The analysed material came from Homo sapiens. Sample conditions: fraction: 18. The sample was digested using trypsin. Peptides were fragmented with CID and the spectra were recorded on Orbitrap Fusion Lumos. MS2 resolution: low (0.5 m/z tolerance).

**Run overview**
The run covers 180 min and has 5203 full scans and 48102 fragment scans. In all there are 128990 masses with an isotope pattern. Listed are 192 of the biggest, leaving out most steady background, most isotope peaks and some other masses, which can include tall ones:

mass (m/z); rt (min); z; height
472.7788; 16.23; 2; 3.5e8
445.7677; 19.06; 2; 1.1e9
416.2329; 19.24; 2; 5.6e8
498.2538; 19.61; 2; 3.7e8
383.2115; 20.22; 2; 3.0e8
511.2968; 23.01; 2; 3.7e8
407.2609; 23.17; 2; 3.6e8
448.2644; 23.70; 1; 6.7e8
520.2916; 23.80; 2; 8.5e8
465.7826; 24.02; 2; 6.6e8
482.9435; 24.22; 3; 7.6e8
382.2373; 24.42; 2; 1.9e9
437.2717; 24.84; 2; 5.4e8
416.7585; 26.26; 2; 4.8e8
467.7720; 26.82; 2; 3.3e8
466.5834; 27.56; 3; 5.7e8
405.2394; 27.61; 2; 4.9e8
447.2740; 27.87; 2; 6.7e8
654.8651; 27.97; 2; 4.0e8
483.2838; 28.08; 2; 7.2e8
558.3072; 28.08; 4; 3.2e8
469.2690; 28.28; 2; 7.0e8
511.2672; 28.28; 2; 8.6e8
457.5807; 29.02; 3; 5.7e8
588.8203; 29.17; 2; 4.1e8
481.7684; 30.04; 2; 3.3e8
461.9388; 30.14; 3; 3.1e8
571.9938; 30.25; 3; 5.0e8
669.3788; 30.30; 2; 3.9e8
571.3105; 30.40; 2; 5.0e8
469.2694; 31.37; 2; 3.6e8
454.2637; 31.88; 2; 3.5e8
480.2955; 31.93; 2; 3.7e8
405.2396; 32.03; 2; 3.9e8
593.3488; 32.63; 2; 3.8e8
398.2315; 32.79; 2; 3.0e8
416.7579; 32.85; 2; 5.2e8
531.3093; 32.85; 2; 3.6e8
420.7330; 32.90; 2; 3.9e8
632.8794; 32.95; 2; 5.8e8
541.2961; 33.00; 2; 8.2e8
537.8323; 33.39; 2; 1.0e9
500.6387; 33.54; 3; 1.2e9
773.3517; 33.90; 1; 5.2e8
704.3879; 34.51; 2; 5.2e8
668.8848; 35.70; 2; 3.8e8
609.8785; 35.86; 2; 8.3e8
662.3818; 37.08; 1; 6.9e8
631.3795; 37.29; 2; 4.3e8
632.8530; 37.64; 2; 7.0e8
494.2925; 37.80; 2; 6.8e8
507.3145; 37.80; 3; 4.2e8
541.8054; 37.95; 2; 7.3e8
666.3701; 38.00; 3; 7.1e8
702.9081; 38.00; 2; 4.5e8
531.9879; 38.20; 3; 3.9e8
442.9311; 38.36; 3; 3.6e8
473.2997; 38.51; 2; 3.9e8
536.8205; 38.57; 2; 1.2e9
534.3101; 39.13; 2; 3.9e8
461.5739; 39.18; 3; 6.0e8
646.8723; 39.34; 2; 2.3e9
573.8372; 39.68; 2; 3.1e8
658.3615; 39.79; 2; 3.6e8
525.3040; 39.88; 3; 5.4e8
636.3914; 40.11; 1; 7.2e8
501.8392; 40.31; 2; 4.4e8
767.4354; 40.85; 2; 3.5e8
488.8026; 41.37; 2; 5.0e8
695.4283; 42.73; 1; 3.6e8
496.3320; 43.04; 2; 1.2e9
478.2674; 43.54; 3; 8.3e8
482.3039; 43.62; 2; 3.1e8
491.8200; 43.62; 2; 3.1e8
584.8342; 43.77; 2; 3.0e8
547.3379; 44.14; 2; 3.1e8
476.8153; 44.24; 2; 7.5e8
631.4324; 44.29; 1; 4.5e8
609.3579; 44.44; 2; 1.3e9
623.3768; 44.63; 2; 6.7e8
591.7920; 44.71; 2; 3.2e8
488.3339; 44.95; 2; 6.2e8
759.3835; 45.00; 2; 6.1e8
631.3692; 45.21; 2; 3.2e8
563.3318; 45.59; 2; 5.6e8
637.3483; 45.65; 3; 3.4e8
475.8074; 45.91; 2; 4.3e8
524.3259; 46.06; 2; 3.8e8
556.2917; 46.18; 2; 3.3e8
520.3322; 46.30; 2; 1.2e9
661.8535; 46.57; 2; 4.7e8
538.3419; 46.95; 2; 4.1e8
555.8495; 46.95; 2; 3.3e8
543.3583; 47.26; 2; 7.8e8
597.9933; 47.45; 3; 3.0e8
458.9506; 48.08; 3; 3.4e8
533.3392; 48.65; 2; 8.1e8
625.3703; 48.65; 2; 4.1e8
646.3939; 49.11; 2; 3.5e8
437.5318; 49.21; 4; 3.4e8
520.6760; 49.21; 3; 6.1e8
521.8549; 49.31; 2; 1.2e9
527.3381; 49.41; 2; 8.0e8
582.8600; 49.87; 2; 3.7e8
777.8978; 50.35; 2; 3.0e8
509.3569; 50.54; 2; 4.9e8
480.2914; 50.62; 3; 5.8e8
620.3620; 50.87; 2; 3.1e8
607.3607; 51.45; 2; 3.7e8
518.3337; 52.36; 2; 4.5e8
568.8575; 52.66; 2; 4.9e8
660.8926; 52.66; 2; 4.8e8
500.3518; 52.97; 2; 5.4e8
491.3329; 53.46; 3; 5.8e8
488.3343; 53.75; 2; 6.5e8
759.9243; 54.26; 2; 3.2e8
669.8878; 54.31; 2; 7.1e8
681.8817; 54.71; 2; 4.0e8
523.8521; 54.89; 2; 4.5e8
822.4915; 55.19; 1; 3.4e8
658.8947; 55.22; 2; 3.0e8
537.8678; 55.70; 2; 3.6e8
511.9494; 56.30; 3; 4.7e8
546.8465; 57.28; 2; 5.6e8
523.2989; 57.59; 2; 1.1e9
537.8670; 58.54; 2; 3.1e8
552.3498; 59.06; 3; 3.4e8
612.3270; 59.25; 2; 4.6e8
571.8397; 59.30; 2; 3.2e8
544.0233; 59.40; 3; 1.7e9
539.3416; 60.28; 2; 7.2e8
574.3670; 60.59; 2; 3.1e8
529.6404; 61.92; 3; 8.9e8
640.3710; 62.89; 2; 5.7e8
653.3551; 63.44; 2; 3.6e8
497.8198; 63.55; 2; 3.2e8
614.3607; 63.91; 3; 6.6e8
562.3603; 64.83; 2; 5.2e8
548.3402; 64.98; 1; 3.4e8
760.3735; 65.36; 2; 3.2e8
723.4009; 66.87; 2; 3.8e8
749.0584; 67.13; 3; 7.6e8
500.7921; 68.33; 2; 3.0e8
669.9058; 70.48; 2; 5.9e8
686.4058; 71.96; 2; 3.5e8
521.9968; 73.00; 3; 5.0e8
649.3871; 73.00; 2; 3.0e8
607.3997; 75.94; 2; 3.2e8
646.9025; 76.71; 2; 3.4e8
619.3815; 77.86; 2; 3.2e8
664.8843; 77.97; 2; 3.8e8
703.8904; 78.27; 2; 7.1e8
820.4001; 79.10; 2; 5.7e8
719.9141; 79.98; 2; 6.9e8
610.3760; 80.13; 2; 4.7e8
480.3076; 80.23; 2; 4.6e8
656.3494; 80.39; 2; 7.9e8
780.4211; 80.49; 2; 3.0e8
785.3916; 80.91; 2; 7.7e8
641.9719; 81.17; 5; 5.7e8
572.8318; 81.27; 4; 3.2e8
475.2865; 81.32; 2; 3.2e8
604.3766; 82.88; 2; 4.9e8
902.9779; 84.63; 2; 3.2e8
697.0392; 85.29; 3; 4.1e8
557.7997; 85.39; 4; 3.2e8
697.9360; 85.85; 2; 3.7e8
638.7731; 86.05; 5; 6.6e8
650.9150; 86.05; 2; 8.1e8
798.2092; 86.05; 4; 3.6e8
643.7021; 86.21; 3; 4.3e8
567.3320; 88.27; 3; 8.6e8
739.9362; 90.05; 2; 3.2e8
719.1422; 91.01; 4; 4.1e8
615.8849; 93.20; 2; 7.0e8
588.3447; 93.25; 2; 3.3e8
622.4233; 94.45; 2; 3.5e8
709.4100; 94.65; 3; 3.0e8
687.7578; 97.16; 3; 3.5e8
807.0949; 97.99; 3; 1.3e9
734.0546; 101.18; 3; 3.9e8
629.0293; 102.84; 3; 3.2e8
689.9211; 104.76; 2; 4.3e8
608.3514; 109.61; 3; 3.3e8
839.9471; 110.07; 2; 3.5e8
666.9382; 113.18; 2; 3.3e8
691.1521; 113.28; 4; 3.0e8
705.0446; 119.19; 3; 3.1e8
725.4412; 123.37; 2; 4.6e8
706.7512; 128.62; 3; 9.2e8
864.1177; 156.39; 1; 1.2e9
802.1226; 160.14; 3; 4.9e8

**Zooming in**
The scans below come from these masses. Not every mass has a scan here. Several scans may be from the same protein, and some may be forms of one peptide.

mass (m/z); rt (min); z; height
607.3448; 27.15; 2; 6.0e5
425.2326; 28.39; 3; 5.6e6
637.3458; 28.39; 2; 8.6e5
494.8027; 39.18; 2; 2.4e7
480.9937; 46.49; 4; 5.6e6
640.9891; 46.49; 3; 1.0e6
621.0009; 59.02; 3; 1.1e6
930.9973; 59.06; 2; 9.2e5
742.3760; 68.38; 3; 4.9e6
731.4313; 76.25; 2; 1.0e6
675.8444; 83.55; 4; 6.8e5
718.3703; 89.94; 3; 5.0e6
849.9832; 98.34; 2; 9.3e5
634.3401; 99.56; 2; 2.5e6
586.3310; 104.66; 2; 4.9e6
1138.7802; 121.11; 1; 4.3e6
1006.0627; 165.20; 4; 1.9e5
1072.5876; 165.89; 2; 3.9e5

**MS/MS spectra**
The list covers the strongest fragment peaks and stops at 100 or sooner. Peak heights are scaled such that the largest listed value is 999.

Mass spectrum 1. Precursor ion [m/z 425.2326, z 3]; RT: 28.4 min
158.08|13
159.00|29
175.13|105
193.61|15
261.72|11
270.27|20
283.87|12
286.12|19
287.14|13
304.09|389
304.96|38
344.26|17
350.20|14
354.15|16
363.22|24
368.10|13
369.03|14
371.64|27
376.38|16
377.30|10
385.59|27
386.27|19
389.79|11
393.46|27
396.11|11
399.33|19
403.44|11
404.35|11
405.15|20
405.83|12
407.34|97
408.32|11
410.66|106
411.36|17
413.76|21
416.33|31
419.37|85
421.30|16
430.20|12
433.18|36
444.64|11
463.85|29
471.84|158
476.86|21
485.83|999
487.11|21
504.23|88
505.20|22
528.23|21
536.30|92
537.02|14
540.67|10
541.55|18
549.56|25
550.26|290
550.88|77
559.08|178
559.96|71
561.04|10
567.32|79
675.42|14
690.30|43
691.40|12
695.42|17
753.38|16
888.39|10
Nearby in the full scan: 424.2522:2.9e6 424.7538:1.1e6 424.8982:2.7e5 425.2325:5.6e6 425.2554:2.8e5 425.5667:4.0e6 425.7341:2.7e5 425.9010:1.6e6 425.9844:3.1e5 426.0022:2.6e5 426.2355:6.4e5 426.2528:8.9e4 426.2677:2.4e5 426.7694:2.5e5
Labelled peaks:
* 175.13 = y1+ +R
* 304.09 = y2+ +E
* 433.18 = y3+ +E
* 504.23 = y4+ +A
* 690.30 = y5+ +W
* 485.83 = b6++
* 550.26 = b7++ +E
* 567.32 = b3-NH3+
* 476.86 = b6-H2O++
* 419.37 = prec-H2O+++
* 159.00 = imm. W
* 505.20 = y4+ iso1
* 691.40 = y5+ iso1
Candidate sequences: {"(tmt)-RPTWAEER": "99%"}
Protein: Protein LSM14 homolog A (LSM14A, Q8ND56)

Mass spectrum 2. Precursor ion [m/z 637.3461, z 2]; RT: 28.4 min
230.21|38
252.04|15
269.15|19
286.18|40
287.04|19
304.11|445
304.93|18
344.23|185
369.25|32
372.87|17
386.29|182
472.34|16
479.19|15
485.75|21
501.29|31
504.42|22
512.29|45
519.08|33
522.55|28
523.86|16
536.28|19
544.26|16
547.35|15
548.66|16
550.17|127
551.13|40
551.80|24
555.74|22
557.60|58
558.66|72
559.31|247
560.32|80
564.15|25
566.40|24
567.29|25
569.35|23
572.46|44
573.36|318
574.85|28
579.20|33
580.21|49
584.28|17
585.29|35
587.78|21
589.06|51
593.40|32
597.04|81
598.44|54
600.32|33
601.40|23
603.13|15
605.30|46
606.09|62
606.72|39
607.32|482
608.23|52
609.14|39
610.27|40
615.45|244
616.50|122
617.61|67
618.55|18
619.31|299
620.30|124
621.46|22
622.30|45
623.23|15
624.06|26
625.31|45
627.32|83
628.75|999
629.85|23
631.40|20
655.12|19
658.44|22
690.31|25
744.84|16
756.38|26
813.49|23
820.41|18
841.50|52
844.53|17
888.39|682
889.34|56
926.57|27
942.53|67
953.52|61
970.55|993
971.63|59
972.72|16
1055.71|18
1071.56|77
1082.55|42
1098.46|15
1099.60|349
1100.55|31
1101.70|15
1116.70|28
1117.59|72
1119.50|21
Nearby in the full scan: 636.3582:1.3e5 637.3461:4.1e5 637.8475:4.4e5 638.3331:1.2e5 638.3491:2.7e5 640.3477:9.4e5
Same neutral mass as scan 1, at another charge and at about the same time. Shared peaks include scan 1's b7++, y2+ and y5+.
Labelled peaks:
* 304.11 = y2+ +ER
* 690.31 = y5+ +WAE
* 888.39 = y7+ +PT
* 386.29 = b1+ +(tmt)-R
* 841.50 = b5+
* 970.55 = b6+ +E
* 1099.60 = b7+ +E
* 550.17 = b7++
* 286.18 = y2-H2O+
* 566.40 = b3-H2O+
* 567.29 = b3-NH3+
* 953.52 = b6-NH3+
* 1082.55 = b7-NH3+
* 813.49 = a5+
* 942.53 = a6+
* 1071.56 = a7+
* 628.75 = prec-H2O++
* 889.34 = y7+ iso1
* 971.63 = b6+ iso1
* 1100.55 = b7+ iso1
Candidate sequences: {"(tmt)-RPTWAEER": "95%"}
Protein: Protein LSM14 homolog A (LSM14A, Q8ND56)

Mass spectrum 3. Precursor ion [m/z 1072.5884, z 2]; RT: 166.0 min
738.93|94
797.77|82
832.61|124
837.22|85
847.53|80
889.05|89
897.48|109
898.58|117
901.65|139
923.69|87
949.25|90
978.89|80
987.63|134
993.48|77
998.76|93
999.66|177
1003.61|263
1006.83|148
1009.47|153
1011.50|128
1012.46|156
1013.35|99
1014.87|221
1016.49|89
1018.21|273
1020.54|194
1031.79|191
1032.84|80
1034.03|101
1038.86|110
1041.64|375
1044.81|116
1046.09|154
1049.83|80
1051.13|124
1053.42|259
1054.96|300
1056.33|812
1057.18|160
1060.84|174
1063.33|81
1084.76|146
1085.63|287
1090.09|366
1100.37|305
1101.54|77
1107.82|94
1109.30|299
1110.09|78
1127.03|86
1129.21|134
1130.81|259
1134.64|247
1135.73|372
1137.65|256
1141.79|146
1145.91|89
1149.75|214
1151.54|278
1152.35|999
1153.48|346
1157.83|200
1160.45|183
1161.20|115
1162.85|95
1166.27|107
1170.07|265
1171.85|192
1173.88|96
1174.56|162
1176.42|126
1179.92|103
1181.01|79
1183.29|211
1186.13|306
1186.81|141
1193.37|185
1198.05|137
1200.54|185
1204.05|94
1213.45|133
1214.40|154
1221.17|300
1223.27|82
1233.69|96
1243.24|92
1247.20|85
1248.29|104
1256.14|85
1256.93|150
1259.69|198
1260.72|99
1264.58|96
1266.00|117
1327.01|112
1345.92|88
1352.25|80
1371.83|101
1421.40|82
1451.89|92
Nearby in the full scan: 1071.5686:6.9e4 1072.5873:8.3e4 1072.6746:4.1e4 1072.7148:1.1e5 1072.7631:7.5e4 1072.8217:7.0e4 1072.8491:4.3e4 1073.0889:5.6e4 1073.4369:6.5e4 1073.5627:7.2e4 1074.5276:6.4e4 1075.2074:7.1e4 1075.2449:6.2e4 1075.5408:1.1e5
Labelled peaks: no assignments
Candidate sequences: unknown

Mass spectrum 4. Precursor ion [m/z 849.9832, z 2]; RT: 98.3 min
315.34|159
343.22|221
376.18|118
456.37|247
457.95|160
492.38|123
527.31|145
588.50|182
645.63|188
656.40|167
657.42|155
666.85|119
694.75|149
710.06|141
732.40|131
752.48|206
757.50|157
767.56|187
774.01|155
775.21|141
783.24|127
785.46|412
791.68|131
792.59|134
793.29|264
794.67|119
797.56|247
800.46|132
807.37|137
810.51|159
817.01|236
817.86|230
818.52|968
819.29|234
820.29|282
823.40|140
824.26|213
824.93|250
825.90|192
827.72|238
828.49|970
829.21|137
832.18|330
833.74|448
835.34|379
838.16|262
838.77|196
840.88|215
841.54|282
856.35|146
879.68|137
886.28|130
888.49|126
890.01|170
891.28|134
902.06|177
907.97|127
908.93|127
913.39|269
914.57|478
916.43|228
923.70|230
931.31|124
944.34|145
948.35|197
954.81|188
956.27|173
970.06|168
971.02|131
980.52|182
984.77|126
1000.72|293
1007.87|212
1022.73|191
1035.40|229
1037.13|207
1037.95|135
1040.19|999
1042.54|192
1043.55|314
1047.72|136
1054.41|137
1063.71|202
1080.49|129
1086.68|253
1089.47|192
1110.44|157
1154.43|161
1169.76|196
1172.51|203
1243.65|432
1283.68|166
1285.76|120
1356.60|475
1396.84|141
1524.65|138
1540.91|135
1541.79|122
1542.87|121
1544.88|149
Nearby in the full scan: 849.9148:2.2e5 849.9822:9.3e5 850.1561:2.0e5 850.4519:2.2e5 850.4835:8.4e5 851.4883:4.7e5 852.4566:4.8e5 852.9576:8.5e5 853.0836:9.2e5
Labelled peaks:
* 657.42 = y5+
* 914.57 = y7+ +EQ
* 457.95 = y7++
* 1043.55 = y8+ +E
* 1172.51 = y9+ +E
* 1243.65 = y10+ +A
* 1356.60 = y11+ +L
* 343.22 = b1+ +(tmt)-L
* 456.37 = b2+ +L
* 527.31 = b3+ +A
* 656.40 = b4+ +E
* 1042.54 = b7+ +EEQ
* 1283.68 = b9+ +QL
* 1396.84 = b10+ +L
* 315.34 = a1+
* 757.50 = a5+
* 785.46 = y6+ or b5+
Candidate sequences: {"(tmt)-LLAEEEQQLLQR": "99%"}
Protein: E3 ubiquitin-protein ligase TRIM11 (TRIM11, Q96F44)

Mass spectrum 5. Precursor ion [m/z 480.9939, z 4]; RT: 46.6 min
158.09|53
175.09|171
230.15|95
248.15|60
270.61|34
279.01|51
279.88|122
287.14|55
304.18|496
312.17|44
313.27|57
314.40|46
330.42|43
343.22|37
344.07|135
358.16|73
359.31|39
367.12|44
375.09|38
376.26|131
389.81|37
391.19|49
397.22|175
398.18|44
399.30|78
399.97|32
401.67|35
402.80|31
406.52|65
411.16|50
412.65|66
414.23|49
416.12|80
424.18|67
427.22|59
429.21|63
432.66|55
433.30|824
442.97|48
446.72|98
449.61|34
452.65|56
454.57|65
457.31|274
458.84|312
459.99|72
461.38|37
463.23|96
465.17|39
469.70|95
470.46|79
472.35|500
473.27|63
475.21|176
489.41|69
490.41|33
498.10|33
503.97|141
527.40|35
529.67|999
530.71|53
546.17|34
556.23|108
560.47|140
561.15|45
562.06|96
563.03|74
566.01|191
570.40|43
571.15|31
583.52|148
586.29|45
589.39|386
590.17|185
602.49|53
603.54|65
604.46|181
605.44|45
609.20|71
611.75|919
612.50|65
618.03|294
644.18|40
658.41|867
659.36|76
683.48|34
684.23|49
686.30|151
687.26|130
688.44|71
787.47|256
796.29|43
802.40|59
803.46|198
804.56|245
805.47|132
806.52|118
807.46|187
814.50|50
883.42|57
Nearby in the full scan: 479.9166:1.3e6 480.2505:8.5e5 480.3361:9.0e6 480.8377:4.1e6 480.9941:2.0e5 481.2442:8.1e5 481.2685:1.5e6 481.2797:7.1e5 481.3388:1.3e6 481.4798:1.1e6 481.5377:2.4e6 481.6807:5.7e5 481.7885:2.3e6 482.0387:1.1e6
Labelled peaks:
* 175.09 = y1+ +R
* 312.17 = y2+ +H
* 427.22 = y3+ +D
* 556.23 = y4+ +E
* 802.40 = y6+ +DM
* 686.30 = y12++
* 343.22 = b1+ +(tmt)-L
* 414.23 = b2+ +A
* 446.72 = b7++
* 503.97 = b8++ +N
* 560.47 = b9++ +L
* 618.03 = b10++ +D
* 344.07 = y8+++ or y5++
Candidate sequences: {"(tmt)-LAHGGQVNLDMEDHR": "99%"}
Protein: NSFL1 cofactor p47 (NSFL1C, Q9UNZ2)

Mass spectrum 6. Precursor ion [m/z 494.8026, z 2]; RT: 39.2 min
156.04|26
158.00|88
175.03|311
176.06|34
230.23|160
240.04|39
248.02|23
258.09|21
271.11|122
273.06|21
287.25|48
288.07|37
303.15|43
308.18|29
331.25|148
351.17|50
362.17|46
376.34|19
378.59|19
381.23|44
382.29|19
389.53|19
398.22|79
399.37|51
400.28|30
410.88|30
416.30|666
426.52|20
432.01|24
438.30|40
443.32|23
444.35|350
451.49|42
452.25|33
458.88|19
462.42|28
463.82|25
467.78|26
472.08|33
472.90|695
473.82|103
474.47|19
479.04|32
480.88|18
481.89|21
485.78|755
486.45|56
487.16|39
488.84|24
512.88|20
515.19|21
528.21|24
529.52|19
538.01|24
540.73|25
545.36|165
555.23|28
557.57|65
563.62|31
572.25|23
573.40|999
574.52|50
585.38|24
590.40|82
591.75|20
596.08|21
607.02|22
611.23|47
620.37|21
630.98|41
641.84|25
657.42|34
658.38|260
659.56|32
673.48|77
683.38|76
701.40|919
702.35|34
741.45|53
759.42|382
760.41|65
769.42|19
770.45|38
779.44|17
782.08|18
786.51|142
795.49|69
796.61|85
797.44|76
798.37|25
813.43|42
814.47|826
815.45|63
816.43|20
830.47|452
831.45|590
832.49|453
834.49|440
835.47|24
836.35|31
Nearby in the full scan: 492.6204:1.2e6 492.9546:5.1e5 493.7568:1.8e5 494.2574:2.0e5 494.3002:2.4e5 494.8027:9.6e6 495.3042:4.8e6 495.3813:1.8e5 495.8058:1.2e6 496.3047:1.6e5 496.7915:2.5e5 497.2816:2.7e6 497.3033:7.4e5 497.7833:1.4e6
Labelled peaks:
* 175.03 = y1+ +R
* 573.40 = y5+
* 416.30 = b2+ +(tmt)-GE
* 701.40 = b5+ +AIT
* 814.47 = b6+ +L
* 158.00 = y1-NH3+
* 271.11 = y2-NH3+
* 398.22 = b2-H2O+
* 683.38 = b5-H2O+
* 796.61 = b6-H2O+
* 786.51 = a6+
* 485.78 = prec-H2O++
* 574.52 = y5+ iso1
* 815.45 = b6+ iso1
Candidate sequences: {"(tmt)-GEAITLR": "95%"}
Protein: Signal-induced proliferation-associated protein 1 (SIPA1, Q96FS4)

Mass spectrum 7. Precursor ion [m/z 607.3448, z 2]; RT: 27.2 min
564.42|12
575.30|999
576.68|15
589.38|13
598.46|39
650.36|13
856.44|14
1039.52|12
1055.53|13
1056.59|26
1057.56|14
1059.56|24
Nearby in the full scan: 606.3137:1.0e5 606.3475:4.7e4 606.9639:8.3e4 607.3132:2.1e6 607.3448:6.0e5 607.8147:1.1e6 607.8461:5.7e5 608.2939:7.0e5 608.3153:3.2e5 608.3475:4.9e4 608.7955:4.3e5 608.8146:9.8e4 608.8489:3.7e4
Labelled peaks:
* 564.42 = y3+ +STK(tmt)
* 650.36 = b4+
* 598.46 = prec-H2O++
Candidate sequences: {"(tmt)-GAYESTK(tmt)": "90%"}
Protein: Serine-protein kinase ATM (ATM, Q13315)

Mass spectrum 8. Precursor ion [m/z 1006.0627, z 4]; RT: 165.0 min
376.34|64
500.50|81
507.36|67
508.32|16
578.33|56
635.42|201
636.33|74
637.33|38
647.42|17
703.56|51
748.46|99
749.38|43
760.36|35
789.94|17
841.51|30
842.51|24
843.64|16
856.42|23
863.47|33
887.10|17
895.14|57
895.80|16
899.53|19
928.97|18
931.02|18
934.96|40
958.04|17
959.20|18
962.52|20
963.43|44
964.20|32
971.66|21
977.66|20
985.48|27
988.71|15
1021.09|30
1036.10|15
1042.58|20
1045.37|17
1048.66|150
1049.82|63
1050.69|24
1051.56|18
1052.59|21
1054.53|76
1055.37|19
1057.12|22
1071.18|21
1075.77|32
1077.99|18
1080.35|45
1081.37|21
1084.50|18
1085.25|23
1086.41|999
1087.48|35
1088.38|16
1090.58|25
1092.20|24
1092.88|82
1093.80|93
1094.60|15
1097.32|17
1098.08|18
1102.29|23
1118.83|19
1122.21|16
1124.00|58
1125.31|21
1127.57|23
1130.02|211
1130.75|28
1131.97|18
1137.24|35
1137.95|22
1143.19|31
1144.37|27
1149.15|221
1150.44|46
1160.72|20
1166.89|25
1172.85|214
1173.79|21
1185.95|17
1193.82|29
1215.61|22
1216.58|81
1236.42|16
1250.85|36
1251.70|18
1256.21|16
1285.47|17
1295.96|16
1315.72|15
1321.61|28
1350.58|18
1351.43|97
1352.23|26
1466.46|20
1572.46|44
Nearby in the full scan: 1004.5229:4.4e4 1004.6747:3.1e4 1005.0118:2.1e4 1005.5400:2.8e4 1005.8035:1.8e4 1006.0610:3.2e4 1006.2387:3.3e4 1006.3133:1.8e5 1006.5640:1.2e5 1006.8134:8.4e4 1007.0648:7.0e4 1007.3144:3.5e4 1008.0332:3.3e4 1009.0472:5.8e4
Labelled peaks:
* 376.34 = y1+ +K(tmt)
* 507.36 = y2+ +M
* 578.33 = y3+ +A
* 635.42 = y4+ +G
* 748.46 = y5+ +L
* 1048.66 = y18++
* 500.50 = b5++
* 1193.82 = b7+ +PP
* 703.56 = b9++ +VI
* 1092.88 = b16++
* 1250.85 = b19++ +SLD
* 971.66 = a5+
* 508.32 = y2+ iso1
* 636.33 = y4+ iso1
* 749.38 = y5+ iso1
Candidate sequences: {"(tmt)-AILK(tmt)DPPVILYDEATSSLDSITEETILGAMK(tmt)": "99%"}
Protein: Iron-sulfur clusters transporter ABCB7, mitochondrial (ABCB7, O75027)

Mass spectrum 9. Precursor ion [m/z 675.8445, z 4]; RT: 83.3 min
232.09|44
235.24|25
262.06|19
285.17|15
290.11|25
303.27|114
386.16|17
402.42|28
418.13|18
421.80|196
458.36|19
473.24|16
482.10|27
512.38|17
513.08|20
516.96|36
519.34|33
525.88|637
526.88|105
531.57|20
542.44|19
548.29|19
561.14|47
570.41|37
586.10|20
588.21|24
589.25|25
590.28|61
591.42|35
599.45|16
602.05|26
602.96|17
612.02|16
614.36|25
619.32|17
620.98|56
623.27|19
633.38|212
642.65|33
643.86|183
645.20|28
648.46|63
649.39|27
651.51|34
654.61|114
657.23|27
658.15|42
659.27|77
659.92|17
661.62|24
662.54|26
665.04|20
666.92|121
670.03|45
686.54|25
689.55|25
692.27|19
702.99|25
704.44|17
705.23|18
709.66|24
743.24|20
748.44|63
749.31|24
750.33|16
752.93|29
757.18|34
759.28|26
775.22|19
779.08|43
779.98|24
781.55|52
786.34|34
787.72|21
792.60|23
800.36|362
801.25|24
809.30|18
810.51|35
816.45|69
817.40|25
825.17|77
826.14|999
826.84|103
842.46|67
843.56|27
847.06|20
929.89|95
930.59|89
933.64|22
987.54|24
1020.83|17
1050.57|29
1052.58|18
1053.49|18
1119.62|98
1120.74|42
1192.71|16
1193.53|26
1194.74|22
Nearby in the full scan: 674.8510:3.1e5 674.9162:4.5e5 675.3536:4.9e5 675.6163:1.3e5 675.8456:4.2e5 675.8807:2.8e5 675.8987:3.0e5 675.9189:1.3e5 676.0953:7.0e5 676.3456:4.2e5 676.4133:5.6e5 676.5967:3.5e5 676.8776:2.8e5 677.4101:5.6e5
Labelled peaks:
* 303.27 = y2+ +QR
* 816.45 = y7+
* 1050.57 = y9+ +PH
* 525.88 = y9++
* 781.55 = y14++
* 929.89 = y17++ +PIS
* 987.54 = y18++ +D
* 519.34 = b3+ +(tmt)-SAM
* 590.28 = b4+ +A
* 842.46 = b6+ +HD
* 421.80 = b6++
* 826.14 = b14++
* 666.92 = b17+++ +PHL
* 800.36 = b21+++
* 817.40 = y7+ iso1
* 843.56 = b6+ iso1
Candidate sequences: {"(tmt)-SAMAHDPISPVLSDPHLDAVDQR": "99%"}
Protein: Glycosaminoglycan xylosylkinase (FAM20B, O75063)

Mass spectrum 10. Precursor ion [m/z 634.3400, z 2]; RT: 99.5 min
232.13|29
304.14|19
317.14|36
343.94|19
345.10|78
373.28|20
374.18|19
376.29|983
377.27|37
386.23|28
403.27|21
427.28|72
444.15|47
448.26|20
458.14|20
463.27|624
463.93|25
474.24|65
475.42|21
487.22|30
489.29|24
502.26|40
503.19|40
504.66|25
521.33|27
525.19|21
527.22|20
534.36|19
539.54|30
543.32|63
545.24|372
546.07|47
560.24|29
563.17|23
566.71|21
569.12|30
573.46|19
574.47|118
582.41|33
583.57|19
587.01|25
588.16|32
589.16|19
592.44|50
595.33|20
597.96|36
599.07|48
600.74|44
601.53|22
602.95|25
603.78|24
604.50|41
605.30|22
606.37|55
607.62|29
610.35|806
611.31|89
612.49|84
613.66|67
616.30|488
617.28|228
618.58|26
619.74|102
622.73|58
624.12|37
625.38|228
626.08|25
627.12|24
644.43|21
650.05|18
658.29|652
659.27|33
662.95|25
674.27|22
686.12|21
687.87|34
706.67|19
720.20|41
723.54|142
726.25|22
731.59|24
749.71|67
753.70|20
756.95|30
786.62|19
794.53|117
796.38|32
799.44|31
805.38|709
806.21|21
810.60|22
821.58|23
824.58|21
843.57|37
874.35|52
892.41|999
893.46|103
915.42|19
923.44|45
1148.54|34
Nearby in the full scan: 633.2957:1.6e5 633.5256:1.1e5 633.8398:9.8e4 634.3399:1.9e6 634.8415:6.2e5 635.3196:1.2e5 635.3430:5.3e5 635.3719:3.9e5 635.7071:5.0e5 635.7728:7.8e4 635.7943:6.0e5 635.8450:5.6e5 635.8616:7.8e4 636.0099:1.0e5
Labelled peaks: no assignments
Candidate sequences: unknown

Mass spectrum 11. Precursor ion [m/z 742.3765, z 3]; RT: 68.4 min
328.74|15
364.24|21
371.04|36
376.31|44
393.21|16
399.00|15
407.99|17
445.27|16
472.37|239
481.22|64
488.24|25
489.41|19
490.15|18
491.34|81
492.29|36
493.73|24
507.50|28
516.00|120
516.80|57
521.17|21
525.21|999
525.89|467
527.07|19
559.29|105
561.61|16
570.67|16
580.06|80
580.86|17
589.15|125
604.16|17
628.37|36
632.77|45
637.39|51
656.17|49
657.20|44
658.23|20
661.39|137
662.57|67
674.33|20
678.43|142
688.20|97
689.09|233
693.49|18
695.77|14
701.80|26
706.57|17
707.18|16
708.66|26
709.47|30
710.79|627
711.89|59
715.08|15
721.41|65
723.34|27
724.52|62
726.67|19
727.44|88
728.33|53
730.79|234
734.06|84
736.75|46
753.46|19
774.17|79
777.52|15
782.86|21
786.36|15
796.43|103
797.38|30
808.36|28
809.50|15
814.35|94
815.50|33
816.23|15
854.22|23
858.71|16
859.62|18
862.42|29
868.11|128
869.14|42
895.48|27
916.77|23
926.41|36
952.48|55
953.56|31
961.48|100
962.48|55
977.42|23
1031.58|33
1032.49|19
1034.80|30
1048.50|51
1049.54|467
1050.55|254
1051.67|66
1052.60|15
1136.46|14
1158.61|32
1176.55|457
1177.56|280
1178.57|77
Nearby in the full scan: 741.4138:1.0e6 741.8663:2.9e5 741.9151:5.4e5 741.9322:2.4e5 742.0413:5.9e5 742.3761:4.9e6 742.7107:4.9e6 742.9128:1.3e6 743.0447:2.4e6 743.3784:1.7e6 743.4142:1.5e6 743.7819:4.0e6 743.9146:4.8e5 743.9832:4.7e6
Labelled peaks:
* 376.31 = y1+ +K(tmt)
* 491.34 = y2+ +D
* 661.39 = y4+ +GL
* 808.36 = y5+ +M(ox)
* 895.48 = y6+ +S
* 952.48 = y7+ +G
* 1049.54 = y8+ +P
* 632.77 = y10++ +SQ
* 488.24 = b2+ +(tmt)-EE
* 727.44 = b5+ +PAA
* 814.35 = b6+ +S
* 961.48 = b7+ +F
* 1048.50 = b8+ +S
* 1176.55 = b9+ +Q
* 637.39 = b10++ +P
* 782.86 = b13++ +GSM(ox)
* 868.11 = b15++ +GL
* 796.43 = b6-H2O+
* 525.21 = y8++ or b8++
* 589.15 = b9++ or y9++
* 492.29 = y2+ iso1
* 662.57 = y4+ iso1
* 728.33 = b5+ iso1
* 797.38 = b6-H2O+ iso1
* 809.50 = y5+ iso1
* 815.50 = b6+ iso1
* 953.56 = y7+ iso1
* 962.48 = b7+ iso1
* 1050.55 = y8+ iso1
Candidate sequences: {"(tmt)-EEPAASFSQPGSM(ox)GLDK(tmt)": "99%"}
Protein: Multiple coagulation factor deficiency protein 2 (MCFD2, Q8NI22)

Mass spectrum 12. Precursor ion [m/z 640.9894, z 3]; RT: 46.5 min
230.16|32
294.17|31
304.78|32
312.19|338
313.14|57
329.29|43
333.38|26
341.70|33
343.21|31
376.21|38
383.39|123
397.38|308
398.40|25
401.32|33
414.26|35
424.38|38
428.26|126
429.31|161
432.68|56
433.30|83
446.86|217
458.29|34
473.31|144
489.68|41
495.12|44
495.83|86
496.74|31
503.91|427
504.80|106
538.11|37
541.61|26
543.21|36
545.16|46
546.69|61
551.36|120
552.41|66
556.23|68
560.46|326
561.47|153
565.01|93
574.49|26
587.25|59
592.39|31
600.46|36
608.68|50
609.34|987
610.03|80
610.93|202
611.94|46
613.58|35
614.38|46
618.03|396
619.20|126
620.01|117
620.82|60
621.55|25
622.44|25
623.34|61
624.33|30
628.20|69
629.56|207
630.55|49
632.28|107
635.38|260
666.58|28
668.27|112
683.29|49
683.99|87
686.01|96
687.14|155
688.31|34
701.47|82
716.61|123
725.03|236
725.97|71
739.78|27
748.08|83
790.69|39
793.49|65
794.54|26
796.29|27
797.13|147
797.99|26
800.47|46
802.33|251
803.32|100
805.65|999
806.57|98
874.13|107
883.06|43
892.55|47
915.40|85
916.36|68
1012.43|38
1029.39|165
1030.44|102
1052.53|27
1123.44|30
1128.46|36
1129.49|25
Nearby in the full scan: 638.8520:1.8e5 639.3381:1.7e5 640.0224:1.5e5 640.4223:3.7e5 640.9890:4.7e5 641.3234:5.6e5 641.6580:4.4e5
Same neutral mass as scan 5, at another charge and at about the same time. Recurring here: that scan's b7++, b8++, b9++, b10++, y2+, y4+, y6+ and y12++.
Labelled peaks:
* 312.19 = y2+ +HR
* 556.23 = y4+ +ED
* 802.33 = y6+ +DM
* 915.40 = y7+ +L
* 458.29 = y7++
* 1029.39 = y8+ +N
* 1128.46 = y9+ +V
* 565.01 = y9++
* 686.01 = y12++ +GGQ
* 343.21 = b1+ +(tmt)-L
* 414.26 = b2+ +A
* 551.36 = b3+ +H
* 793.49 = b6+ +GGQ
* 397.38 = b6++
* 892.55 = b7+ +V
* 446.86 = b7++
* 503.91 = b8++ +N
* 560.46 = b9++ +L
* 618.03 = b10++ +D
* 748.08 = b12++ +ME
* 805.65 = b13++ +D
* 874.13 = b14++ +H
* 294.17 = y2-H2O+
* 635.38 = prec-H2O+++
* 794.54 = b6+ iso1
* 803.32 = y6+ iso1
* 1030.44 = y8+ iso1
* 1129.49 = y9+ iso1
Candidate sequences: {"(tmt)-LAHGGQVNLDMEDHR": "99%"}
Protein: NSFL1 cofactor p47 (NSFL1C, Q9UNZ2)

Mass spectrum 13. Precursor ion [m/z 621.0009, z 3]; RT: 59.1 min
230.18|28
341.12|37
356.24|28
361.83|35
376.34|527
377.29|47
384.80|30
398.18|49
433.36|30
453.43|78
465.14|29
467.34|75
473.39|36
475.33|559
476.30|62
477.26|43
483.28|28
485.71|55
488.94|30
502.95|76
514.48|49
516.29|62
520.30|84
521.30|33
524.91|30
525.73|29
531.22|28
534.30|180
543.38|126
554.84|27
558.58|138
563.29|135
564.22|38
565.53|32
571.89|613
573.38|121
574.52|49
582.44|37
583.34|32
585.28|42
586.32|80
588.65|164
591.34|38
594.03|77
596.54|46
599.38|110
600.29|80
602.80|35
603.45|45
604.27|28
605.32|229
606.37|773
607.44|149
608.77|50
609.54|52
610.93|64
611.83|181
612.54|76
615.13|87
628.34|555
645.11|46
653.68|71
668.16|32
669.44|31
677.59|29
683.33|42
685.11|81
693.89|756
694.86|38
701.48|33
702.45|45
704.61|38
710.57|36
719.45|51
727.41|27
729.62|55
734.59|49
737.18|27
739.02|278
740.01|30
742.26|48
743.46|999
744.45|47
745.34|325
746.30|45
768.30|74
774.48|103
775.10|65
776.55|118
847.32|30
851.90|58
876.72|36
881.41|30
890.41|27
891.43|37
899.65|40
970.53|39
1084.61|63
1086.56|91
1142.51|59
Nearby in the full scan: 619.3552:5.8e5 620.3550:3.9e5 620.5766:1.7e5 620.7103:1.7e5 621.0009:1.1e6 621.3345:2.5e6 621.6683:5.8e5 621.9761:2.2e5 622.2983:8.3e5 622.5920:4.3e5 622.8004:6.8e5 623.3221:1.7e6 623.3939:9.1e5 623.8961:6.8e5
Labelled peaks:
* 376.34 = y1+ +K(tmt)
* 475.33 = y2+ +V
* 606.37 = y3+ +M
* 719.45 = y4+ +I
* 776.55 = y5+ +G
* 891.43 = y6+ +D
* 558.58 = y8++ +PQ
* 516.29 = b3+ +(tmt)-ASQ
* 745.34 = b5+ +DN
* 970.53 = b7+ +PQ
* 543.38 = b8++ +D
* 1142.51 = b9+ +G
* 571.89 = b9++
* 628.34 = b10++ +I
* 693.89 = b11++ +M
* 743.46 = b12++ +V
* 701.48 = y4-H2O+
* 702.45 = y4-NH3+
* 534.30 = b8-H2O++
* 685.11 = b11-H2O++
* 615.13 = prec-H2O+++
* 377.29 = y1+ iso1
* 476.30 = y2+ iso1
* 607.44 = y3+ iso1
* 746.30 = b5+ iso1
Candidate sequences: {"(tmt)-ASQDNPQDGIMVK(tmt)": "99%"}
Protein: Serine-protein kinase ATM (ATM, Q13315)

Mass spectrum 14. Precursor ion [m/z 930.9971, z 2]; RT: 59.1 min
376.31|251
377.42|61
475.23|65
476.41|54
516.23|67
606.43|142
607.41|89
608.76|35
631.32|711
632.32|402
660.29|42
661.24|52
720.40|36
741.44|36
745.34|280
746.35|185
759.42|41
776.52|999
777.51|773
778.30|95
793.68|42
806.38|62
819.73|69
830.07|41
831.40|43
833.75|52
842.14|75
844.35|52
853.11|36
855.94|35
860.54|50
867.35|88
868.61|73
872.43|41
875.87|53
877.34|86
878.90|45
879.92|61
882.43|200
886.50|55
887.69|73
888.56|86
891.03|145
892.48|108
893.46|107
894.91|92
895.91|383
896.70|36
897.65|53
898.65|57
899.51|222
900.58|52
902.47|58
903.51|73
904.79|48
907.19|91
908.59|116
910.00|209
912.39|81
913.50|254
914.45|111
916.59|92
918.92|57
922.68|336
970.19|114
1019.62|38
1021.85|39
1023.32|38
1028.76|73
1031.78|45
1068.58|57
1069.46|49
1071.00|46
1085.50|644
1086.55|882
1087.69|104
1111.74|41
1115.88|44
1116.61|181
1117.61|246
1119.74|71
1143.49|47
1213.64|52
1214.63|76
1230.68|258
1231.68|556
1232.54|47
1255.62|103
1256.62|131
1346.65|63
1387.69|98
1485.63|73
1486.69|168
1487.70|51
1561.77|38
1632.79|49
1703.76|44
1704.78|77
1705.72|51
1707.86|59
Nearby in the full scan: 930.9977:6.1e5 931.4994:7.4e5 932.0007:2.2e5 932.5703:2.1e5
The same neutral mass as scan 13, in a different charge state and at about the same time. Shared peaks include scan 13's b3+, b5+, y1+, y2+, y3+ and y5+.
Labelled peaks:
* 376.31 = y1+ +K(tmt)
* 475.23 = y2+ +V
* 606.43 = y3+ +M
* 776.52 = y5+ +GI
* 1019.62 = y7+ +QD
* 1116.61 = y8+ +P
* 1230.68 = y9+ +N
* 516.23 = b3+ +(tmt)-ASQ
* 631.32 = b4+ +D
* 745.34 = b5+ +N
* 1085.50 = b8+ +PQD
* 1255.62 = b10+ +GI
* 1485.63 = b12+ +MV
* 759.42 = y5-NH3+
* 1213.64 = y9-NH3+
* 377.42 = y1+ iso1
Candidate sequences: {"(tmt)-ASQDNPQDGIMVK(tmt)": "99%"}
Protein: Serine-protein kinase ATM (ATM, Q13315)

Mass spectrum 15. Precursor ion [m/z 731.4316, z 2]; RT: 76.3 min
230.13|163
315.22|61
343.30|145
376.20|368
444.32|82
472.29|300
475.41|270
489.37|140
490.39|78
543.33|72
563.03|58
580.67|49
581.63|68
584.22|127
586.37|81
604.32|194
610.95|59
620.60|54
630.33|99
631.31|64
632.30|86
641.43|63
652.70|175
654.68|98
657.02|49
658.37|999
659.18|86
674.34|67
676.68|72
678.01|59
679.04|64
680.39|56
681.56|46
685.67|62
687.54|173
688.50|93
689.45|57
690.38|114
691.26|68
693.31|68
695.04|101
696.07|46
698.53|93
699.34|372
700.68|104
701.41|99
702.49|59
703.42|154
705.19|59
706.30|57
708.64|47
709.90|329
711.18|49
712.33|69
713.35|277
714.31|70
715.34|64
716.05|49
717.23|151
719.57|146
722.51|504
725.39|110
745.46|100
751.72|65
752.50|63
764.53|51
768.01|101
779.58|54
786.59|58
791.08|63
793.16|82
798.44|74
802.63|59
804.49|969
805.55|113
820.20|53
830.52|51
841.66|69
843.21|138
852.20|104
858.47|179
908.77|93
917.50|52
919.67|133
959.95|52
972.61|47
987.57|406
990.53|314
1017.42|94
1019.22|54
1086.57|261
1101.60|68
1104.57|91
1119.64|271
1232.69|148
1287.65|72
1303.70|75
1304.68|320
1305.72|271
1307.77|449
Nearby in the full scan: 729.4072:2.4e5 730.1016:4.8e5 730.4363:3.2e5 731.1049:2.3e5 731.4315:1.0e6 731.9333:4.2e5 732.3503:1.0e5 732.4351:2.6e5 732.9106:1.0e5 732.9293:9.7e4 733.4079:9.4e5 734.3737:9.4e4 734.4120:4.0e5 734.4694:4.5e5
Labelled peaks:
* 376.20 = y1+ +K(tmt)
* 475.41 = y2+ +V
* 604.32 = y3+ +E
* 804.49 = y5+ +SL
* 990.53 = y7+ +AD
* 1119.64 = y8+ +E
* 343.30 = b1+ +(tmt)-L
* 472.29 = b2+ +E
* 543.33 = b3+ +A
* 658.37 = b4+ +D
* 745.46 = b5+ +S
* 858.47 = b6+ +L
* 987.57 = b7+ +E
* 1086.57 = b8+ +V
* 586.37 = y3-H2O+
* 972.61 = y7-H2O+
* 1101.60 = y8-H2O+
* 315.22 = a1+
* 444.32 = a2+
* 630.33 = a4+
* 722.51 = prec-H2O++
* 659.18 = b4+ iso1
* 805.55 = y5+ iso1
Candidate sequences: {"(tmt)-LEADSLEVK(tmt)": "99%"}
Protein: Early endosome antigen 1 (EEA1, Q15075)

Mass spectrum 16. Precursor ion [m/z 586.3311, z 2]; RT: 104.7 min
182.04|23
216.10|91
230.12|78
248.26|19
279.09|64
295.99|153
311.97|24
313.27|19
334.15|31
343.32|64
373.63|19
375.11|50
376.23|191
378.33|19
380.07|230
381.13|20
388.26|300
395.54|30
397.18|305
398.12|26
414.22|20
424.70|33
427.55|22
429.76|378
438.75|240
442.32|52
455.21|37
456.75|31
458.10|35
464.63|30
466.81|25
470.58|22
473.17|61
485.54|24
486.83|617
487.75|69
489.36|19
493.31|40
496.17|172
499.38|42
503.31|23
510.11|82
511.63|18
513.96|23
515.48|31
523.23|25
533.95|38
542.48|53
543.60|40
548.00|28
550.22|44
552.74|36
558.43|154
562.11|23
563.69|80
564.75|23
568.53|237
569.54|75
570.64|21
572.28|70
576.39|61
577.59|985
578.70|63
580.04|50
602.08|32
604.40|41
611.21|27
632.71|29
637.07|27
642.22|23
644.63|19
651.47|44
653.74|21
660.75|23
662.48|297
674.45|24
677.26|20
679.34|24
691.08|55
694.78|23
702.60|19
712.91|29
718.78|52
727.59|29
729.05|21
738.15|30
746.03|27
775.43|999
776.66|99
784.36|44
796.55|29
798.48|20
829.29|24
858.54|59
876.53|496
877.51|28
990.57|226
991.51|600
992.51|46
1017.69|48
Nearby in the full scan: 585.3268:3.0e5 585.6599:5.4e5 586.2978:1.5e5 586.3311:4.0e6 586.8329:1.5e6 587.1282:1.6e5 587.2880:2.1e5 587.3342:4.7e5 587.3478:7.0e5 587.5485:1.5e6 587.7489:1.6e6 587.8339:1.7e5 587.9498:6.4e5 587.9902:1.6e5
Labelled peaks:
* 182.04 = y1+ +Y
* 295.99 = y2+ +N
* 397.18 = y3+ +T
* 510.11 = y4+ +I
* 343.32 = b1+ +(tmt)-L
* 442.32 = b2+ +V
* 499.38 = b3+ +G
* 662.48 = b4+ +Y
* 775.43 = b5+ +I
* 876.53 = b6+ +T
* 990.57 = b7+ +N
* 279.09 = y2-NH3+
* 380.07 = y3-NH3+
* 858.54 = b6-H2O+
* 414.22 = a2+
* 577.59 = prec-H2O++
* 381.13 = y3-NH3+ iso1
* 398.12 = y3+ iso1
* 877.51 = b6+ iso1
Candidate sequences: {"(tmt)-LVGYITNY": "99%"}
Protein: Glutathione-specific gamma-glutamylcyclotransferase 2 (CHAC2, Q8WUX2)

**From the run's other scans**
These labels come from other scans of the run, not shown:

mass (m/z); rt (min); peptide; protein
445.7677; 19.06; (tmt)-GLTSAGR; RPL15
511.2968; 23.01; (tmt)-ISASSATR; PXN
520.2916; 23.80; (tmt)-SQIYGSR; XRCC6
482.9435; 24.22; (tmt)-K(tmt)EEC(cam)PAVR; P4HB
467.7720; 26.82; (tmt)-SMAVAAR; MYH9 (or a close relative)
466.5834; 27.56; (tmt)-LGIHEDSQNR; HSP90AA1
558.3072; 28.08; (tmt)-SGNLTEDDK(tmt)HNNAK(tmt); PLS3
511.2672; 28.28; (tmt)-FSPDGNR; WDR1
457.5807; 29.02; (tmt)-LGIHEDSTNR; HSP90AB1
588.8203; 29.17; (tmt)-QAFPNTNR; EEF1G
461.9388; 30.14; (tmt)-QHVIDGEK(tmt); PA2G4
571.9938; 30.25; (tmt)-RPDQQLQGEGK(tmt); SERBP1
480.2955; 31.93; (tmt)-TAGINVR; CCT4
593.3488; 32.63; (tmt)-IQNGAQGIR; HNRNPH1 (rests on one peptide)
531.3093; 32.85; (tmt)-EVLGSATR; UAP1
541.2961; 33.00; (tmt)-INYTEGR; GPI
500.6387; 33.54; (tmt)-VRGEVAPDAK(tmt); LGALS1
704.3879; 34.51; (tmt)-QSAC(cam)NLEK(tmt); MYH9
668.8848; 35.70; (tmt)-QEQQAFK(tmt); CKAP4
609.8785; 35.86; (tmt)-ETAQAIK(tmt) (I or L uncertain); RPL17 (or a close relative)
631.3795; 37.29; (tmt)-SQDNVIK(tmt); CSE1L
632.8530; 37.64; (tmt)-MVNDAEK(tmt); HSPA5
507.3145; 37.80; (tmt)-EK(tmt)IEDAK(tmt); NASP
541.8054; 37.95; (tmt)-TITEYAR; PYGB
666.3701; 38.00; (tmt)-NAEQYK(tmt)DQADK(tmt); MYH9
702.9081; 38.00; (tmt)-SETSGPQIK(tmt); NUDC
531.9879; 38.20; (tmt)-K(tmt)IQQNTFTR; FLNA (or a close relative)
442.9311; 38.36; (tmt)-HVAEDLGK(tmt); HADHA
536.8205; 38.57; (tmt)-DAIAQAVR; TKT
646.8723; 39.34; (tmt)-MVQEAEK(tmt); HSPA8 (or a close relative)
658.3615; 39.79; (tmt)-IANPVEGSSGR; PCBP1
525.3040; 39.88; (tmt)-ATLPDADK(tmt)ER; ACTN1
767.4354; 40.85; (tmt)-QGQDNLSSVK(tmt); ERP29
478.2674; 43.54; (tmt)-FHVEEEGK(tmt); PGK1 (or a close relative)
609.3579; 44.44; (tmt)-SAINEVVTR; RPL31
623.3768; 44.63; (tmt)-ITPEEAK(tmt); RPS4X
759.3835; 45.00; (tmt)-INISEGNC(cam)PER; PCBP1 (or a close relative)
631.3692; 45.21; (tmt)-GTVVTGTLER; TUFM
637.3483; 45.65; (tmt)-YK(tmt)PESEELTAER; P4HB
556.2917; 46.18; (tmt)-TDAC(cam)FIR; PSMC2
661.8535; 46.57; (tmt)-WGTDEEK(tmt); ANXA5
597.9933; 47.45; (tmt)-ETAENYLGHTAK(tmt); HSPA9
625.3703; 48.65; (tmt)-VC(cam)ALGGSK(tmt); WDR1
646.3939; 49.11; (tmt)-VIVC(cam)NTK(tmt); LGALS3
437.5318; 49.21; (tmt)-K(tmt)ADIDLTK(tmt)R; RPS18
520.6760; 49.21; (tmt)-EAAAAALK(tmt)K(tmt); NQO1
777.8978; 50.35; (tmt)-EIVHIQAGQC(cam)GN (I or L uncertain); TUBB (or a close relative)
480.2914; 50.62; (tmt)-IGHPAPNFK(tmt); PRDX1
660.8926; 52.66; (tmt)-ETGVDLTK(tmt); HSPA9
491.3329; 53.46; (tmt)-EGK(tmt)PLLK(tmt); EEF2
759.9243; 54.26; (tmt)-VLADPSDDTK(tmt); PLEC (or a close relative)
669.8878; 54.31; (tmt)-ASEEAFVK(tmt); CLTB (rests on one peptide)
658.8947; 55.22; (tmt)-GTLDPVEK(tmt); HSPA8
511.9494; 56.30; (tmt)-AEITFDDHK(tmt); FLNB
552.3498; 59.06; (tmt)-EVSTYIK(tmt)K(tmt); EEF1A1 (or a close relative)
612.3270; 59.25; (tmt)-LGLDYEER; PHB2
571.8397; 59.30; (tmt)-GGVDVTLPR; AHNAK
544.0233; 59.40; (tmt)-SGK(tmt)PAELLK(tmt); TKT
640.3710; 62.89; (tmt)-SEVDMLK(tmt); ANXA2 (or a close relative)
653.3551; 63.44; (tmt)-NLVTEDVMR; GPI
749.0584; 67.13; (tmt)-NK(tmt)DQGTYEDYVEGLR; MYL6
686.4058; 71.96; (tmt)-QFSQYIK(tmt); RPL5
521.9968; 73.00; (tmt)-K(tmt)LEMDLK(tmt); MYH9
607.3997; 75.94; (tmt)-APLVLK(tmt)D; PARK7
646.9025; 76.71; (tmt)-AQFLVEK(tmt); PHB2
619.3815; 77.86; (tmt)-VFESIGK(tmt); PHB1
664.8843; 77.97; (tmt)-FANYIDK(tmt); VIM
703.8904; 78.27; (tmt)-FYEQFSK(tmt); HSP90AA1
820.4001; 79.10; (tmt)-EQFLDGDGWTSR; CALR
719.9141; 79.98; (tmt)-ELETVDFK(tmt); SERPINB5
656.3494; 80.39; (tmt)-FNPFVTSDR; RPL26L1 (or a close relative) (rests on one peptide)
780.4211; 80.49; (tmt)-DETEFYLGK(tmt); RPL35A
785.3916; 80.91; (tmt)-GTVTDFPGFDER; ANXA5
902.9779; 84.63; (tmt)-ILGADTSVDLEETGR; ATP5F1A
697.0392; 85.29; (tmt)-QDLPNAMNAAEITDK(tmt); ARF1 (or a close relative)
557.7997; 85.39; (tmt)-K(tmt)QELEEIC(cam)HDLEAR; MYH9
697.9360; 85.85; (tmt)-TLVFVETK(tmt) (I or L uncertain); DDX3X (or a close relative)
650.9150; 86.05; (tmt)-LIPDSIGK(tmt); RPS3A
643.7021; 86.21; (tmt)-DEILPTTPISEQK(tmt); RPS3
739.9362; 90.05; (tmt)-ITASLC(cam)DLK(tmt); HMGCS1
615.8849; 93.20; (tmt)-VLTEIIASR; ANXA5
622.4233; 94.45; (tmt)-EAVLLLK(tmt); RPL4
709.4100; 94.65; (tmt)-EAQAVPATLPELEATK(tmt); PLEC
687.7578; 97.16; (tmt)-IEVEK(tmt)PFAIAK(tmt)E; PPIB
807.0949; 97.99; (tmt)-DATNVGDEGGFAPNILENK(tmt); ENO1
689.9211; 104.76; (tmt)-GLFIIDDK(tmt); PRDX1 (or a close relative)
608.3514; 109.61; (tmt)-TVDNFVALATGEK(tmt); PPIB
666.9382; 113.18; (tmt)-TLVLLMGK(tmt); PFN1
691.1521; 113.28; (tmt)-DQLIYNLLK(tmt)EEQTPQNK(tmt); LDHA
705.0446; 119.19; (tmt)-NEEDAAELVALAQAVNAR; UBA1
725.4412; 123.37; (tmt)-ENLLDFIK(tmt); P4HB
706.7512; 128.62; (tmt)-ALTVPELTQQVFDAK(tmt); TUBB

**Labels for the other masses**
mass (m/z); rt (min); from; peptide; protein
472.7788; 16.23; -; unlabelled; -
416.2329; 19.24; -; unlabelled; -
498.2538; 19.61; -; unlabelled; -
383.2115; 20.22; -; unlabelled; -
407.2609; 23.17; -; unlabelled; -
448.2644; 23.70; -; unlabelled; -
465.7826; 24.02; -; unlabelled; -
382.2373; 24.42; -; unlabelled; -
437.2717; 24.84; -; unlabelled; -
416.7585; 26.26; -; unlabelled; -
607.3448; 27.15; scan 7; (tmt)-GAYESTK(tmt); ATM
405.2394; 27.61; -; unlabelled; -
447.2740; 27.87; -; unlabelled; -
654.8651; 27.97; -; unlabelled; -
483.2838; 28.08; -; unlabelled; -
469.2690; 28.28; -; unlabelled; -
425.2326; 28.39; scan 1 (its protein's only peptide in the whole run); (tmt)-RPTWAEER; LSM14A (rests on one peptide)
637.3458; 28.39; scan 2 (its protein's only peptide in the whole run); (tmt)-RPTWAEER; LSM14A (rests on one peptide)
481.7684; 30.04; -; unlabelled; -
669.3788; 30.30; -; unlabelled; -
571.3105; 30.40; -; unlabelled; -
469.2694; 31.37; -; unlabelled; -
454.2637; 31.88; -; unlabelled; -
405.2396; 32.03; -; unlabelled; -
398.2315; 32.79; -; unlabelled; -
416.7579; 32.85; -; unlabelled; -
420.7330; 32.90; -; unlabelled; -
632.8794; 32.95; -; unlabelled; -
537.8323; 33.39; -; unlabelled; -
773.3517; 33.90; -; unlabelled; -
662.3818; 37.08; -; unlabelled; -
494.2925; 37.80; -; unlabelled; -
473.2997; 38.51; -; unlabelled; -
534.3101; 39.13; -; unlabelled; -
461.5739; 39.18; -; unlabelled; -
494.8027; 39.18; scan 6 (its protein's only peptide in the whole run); (tmt)-GEAITLR; SIPA1 (rests on one peptide)
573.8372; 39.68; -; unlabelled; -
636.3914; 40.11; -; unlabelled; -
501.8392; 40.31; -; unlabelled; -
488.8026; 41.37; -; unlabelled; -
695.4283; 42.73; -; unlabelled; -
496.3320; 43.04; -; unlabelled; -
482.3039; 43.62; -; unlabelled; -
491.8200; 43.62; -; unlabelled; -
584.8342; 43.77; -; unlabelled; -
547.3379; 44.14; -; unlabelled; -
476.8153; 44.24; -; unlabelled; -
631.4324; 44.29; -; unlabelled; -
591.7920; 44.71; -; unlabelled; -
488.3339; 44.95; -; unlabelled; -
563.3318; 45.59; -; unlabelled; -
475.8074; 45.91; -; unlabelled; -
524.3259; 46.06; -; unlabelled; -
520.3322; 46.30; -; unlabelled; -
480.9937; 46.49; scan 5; (tmt)-LAHGGQVNLDMEDHR; NSFL1C
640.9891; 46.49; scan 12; (tmt)-LAHGGQVNLDMEDHR; NSFL1C
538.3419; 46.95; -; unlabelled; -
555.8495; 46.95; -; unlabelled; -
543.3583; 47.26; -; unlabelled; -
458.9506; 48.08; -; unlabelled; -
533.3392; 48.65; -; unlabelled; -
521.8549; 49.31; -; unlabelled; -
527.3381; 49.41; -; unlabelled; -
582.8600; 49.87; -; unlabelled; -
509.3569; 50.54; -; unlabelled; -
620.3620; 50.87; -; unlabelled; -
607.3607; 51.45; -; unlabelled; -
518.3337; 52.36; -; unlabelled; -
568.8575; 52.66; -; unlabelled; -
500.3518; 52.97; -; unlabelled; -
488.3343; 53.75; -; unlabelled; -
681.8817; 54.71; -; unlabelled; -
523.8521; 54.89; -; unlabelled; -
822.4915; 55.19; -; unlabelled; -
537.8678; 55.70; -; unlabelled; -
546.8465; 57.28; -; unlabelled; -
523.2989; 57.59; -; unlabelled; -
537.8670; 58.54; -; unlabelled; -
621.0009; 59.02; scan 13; (tmt)-ASQDNPQDGIMVK(tmt); ATM
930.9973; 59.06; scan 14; (tmt)-ASQDNPQDGIMVK(tmt); ATM
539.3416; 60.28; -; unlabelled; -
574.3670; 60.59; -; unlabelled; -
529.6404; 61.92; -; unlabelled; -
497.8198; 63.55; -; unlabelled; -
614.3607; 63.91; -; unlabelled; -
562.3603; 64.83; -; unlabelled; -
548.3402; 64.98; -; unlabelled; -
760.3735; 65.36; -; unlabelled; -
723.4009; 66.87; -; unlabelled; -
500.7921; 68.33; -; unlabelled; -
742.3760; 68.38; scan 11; (tmt)-EEPAASFSQPGSM(ox)GLDK(tmt); MCFD2
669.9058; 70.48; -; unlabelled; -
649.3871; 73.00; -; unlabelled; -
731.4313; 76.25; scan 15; (tmt)-LEADSLEVK(tmt); EEA1
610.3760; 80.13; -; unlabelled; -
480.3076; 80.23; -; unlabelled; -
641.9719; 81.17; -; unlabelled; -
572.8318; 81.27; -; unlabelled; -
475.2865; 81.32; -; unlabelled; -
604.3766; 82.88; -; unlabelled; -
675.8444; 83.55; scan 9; (tmt)-SAMAHDPISPVLSDPHLDAVDQR; FAM20B
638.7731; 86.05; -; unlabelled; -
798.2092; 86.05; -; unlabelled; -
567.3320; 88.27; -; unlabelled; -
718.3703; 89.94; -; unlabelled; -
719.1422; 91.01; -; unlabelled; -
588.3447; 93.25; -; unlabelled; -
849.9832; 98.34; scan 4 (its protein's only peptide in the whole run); (tmt)-LLAEEEQQLLQR; TRIM11 (rests on one peptide)
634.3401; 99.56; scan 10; unlabelled; -
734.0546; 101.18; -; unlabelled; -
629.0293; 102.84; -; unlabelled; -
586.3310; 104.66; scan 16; (tmt)-LVGYITNY; CHAC2
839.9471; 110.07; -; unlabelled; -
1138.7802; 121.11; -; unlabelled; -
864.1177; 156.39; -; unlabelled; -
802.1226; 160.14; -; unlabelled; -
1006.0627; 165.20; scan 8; (tmt)-AILK(tmt)DPPVILYDEATSSLDSITEETILGAMK(tmt); ABCB7
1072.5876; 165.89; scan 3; unlabelled; -

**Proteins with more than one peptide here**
- Scans 7, 13 and 14: 2 peptides of Serine-protein kinase ATM (ATM, Q13315). These scans cover residues 301-307 and 1634-1646 of its 3056 residues.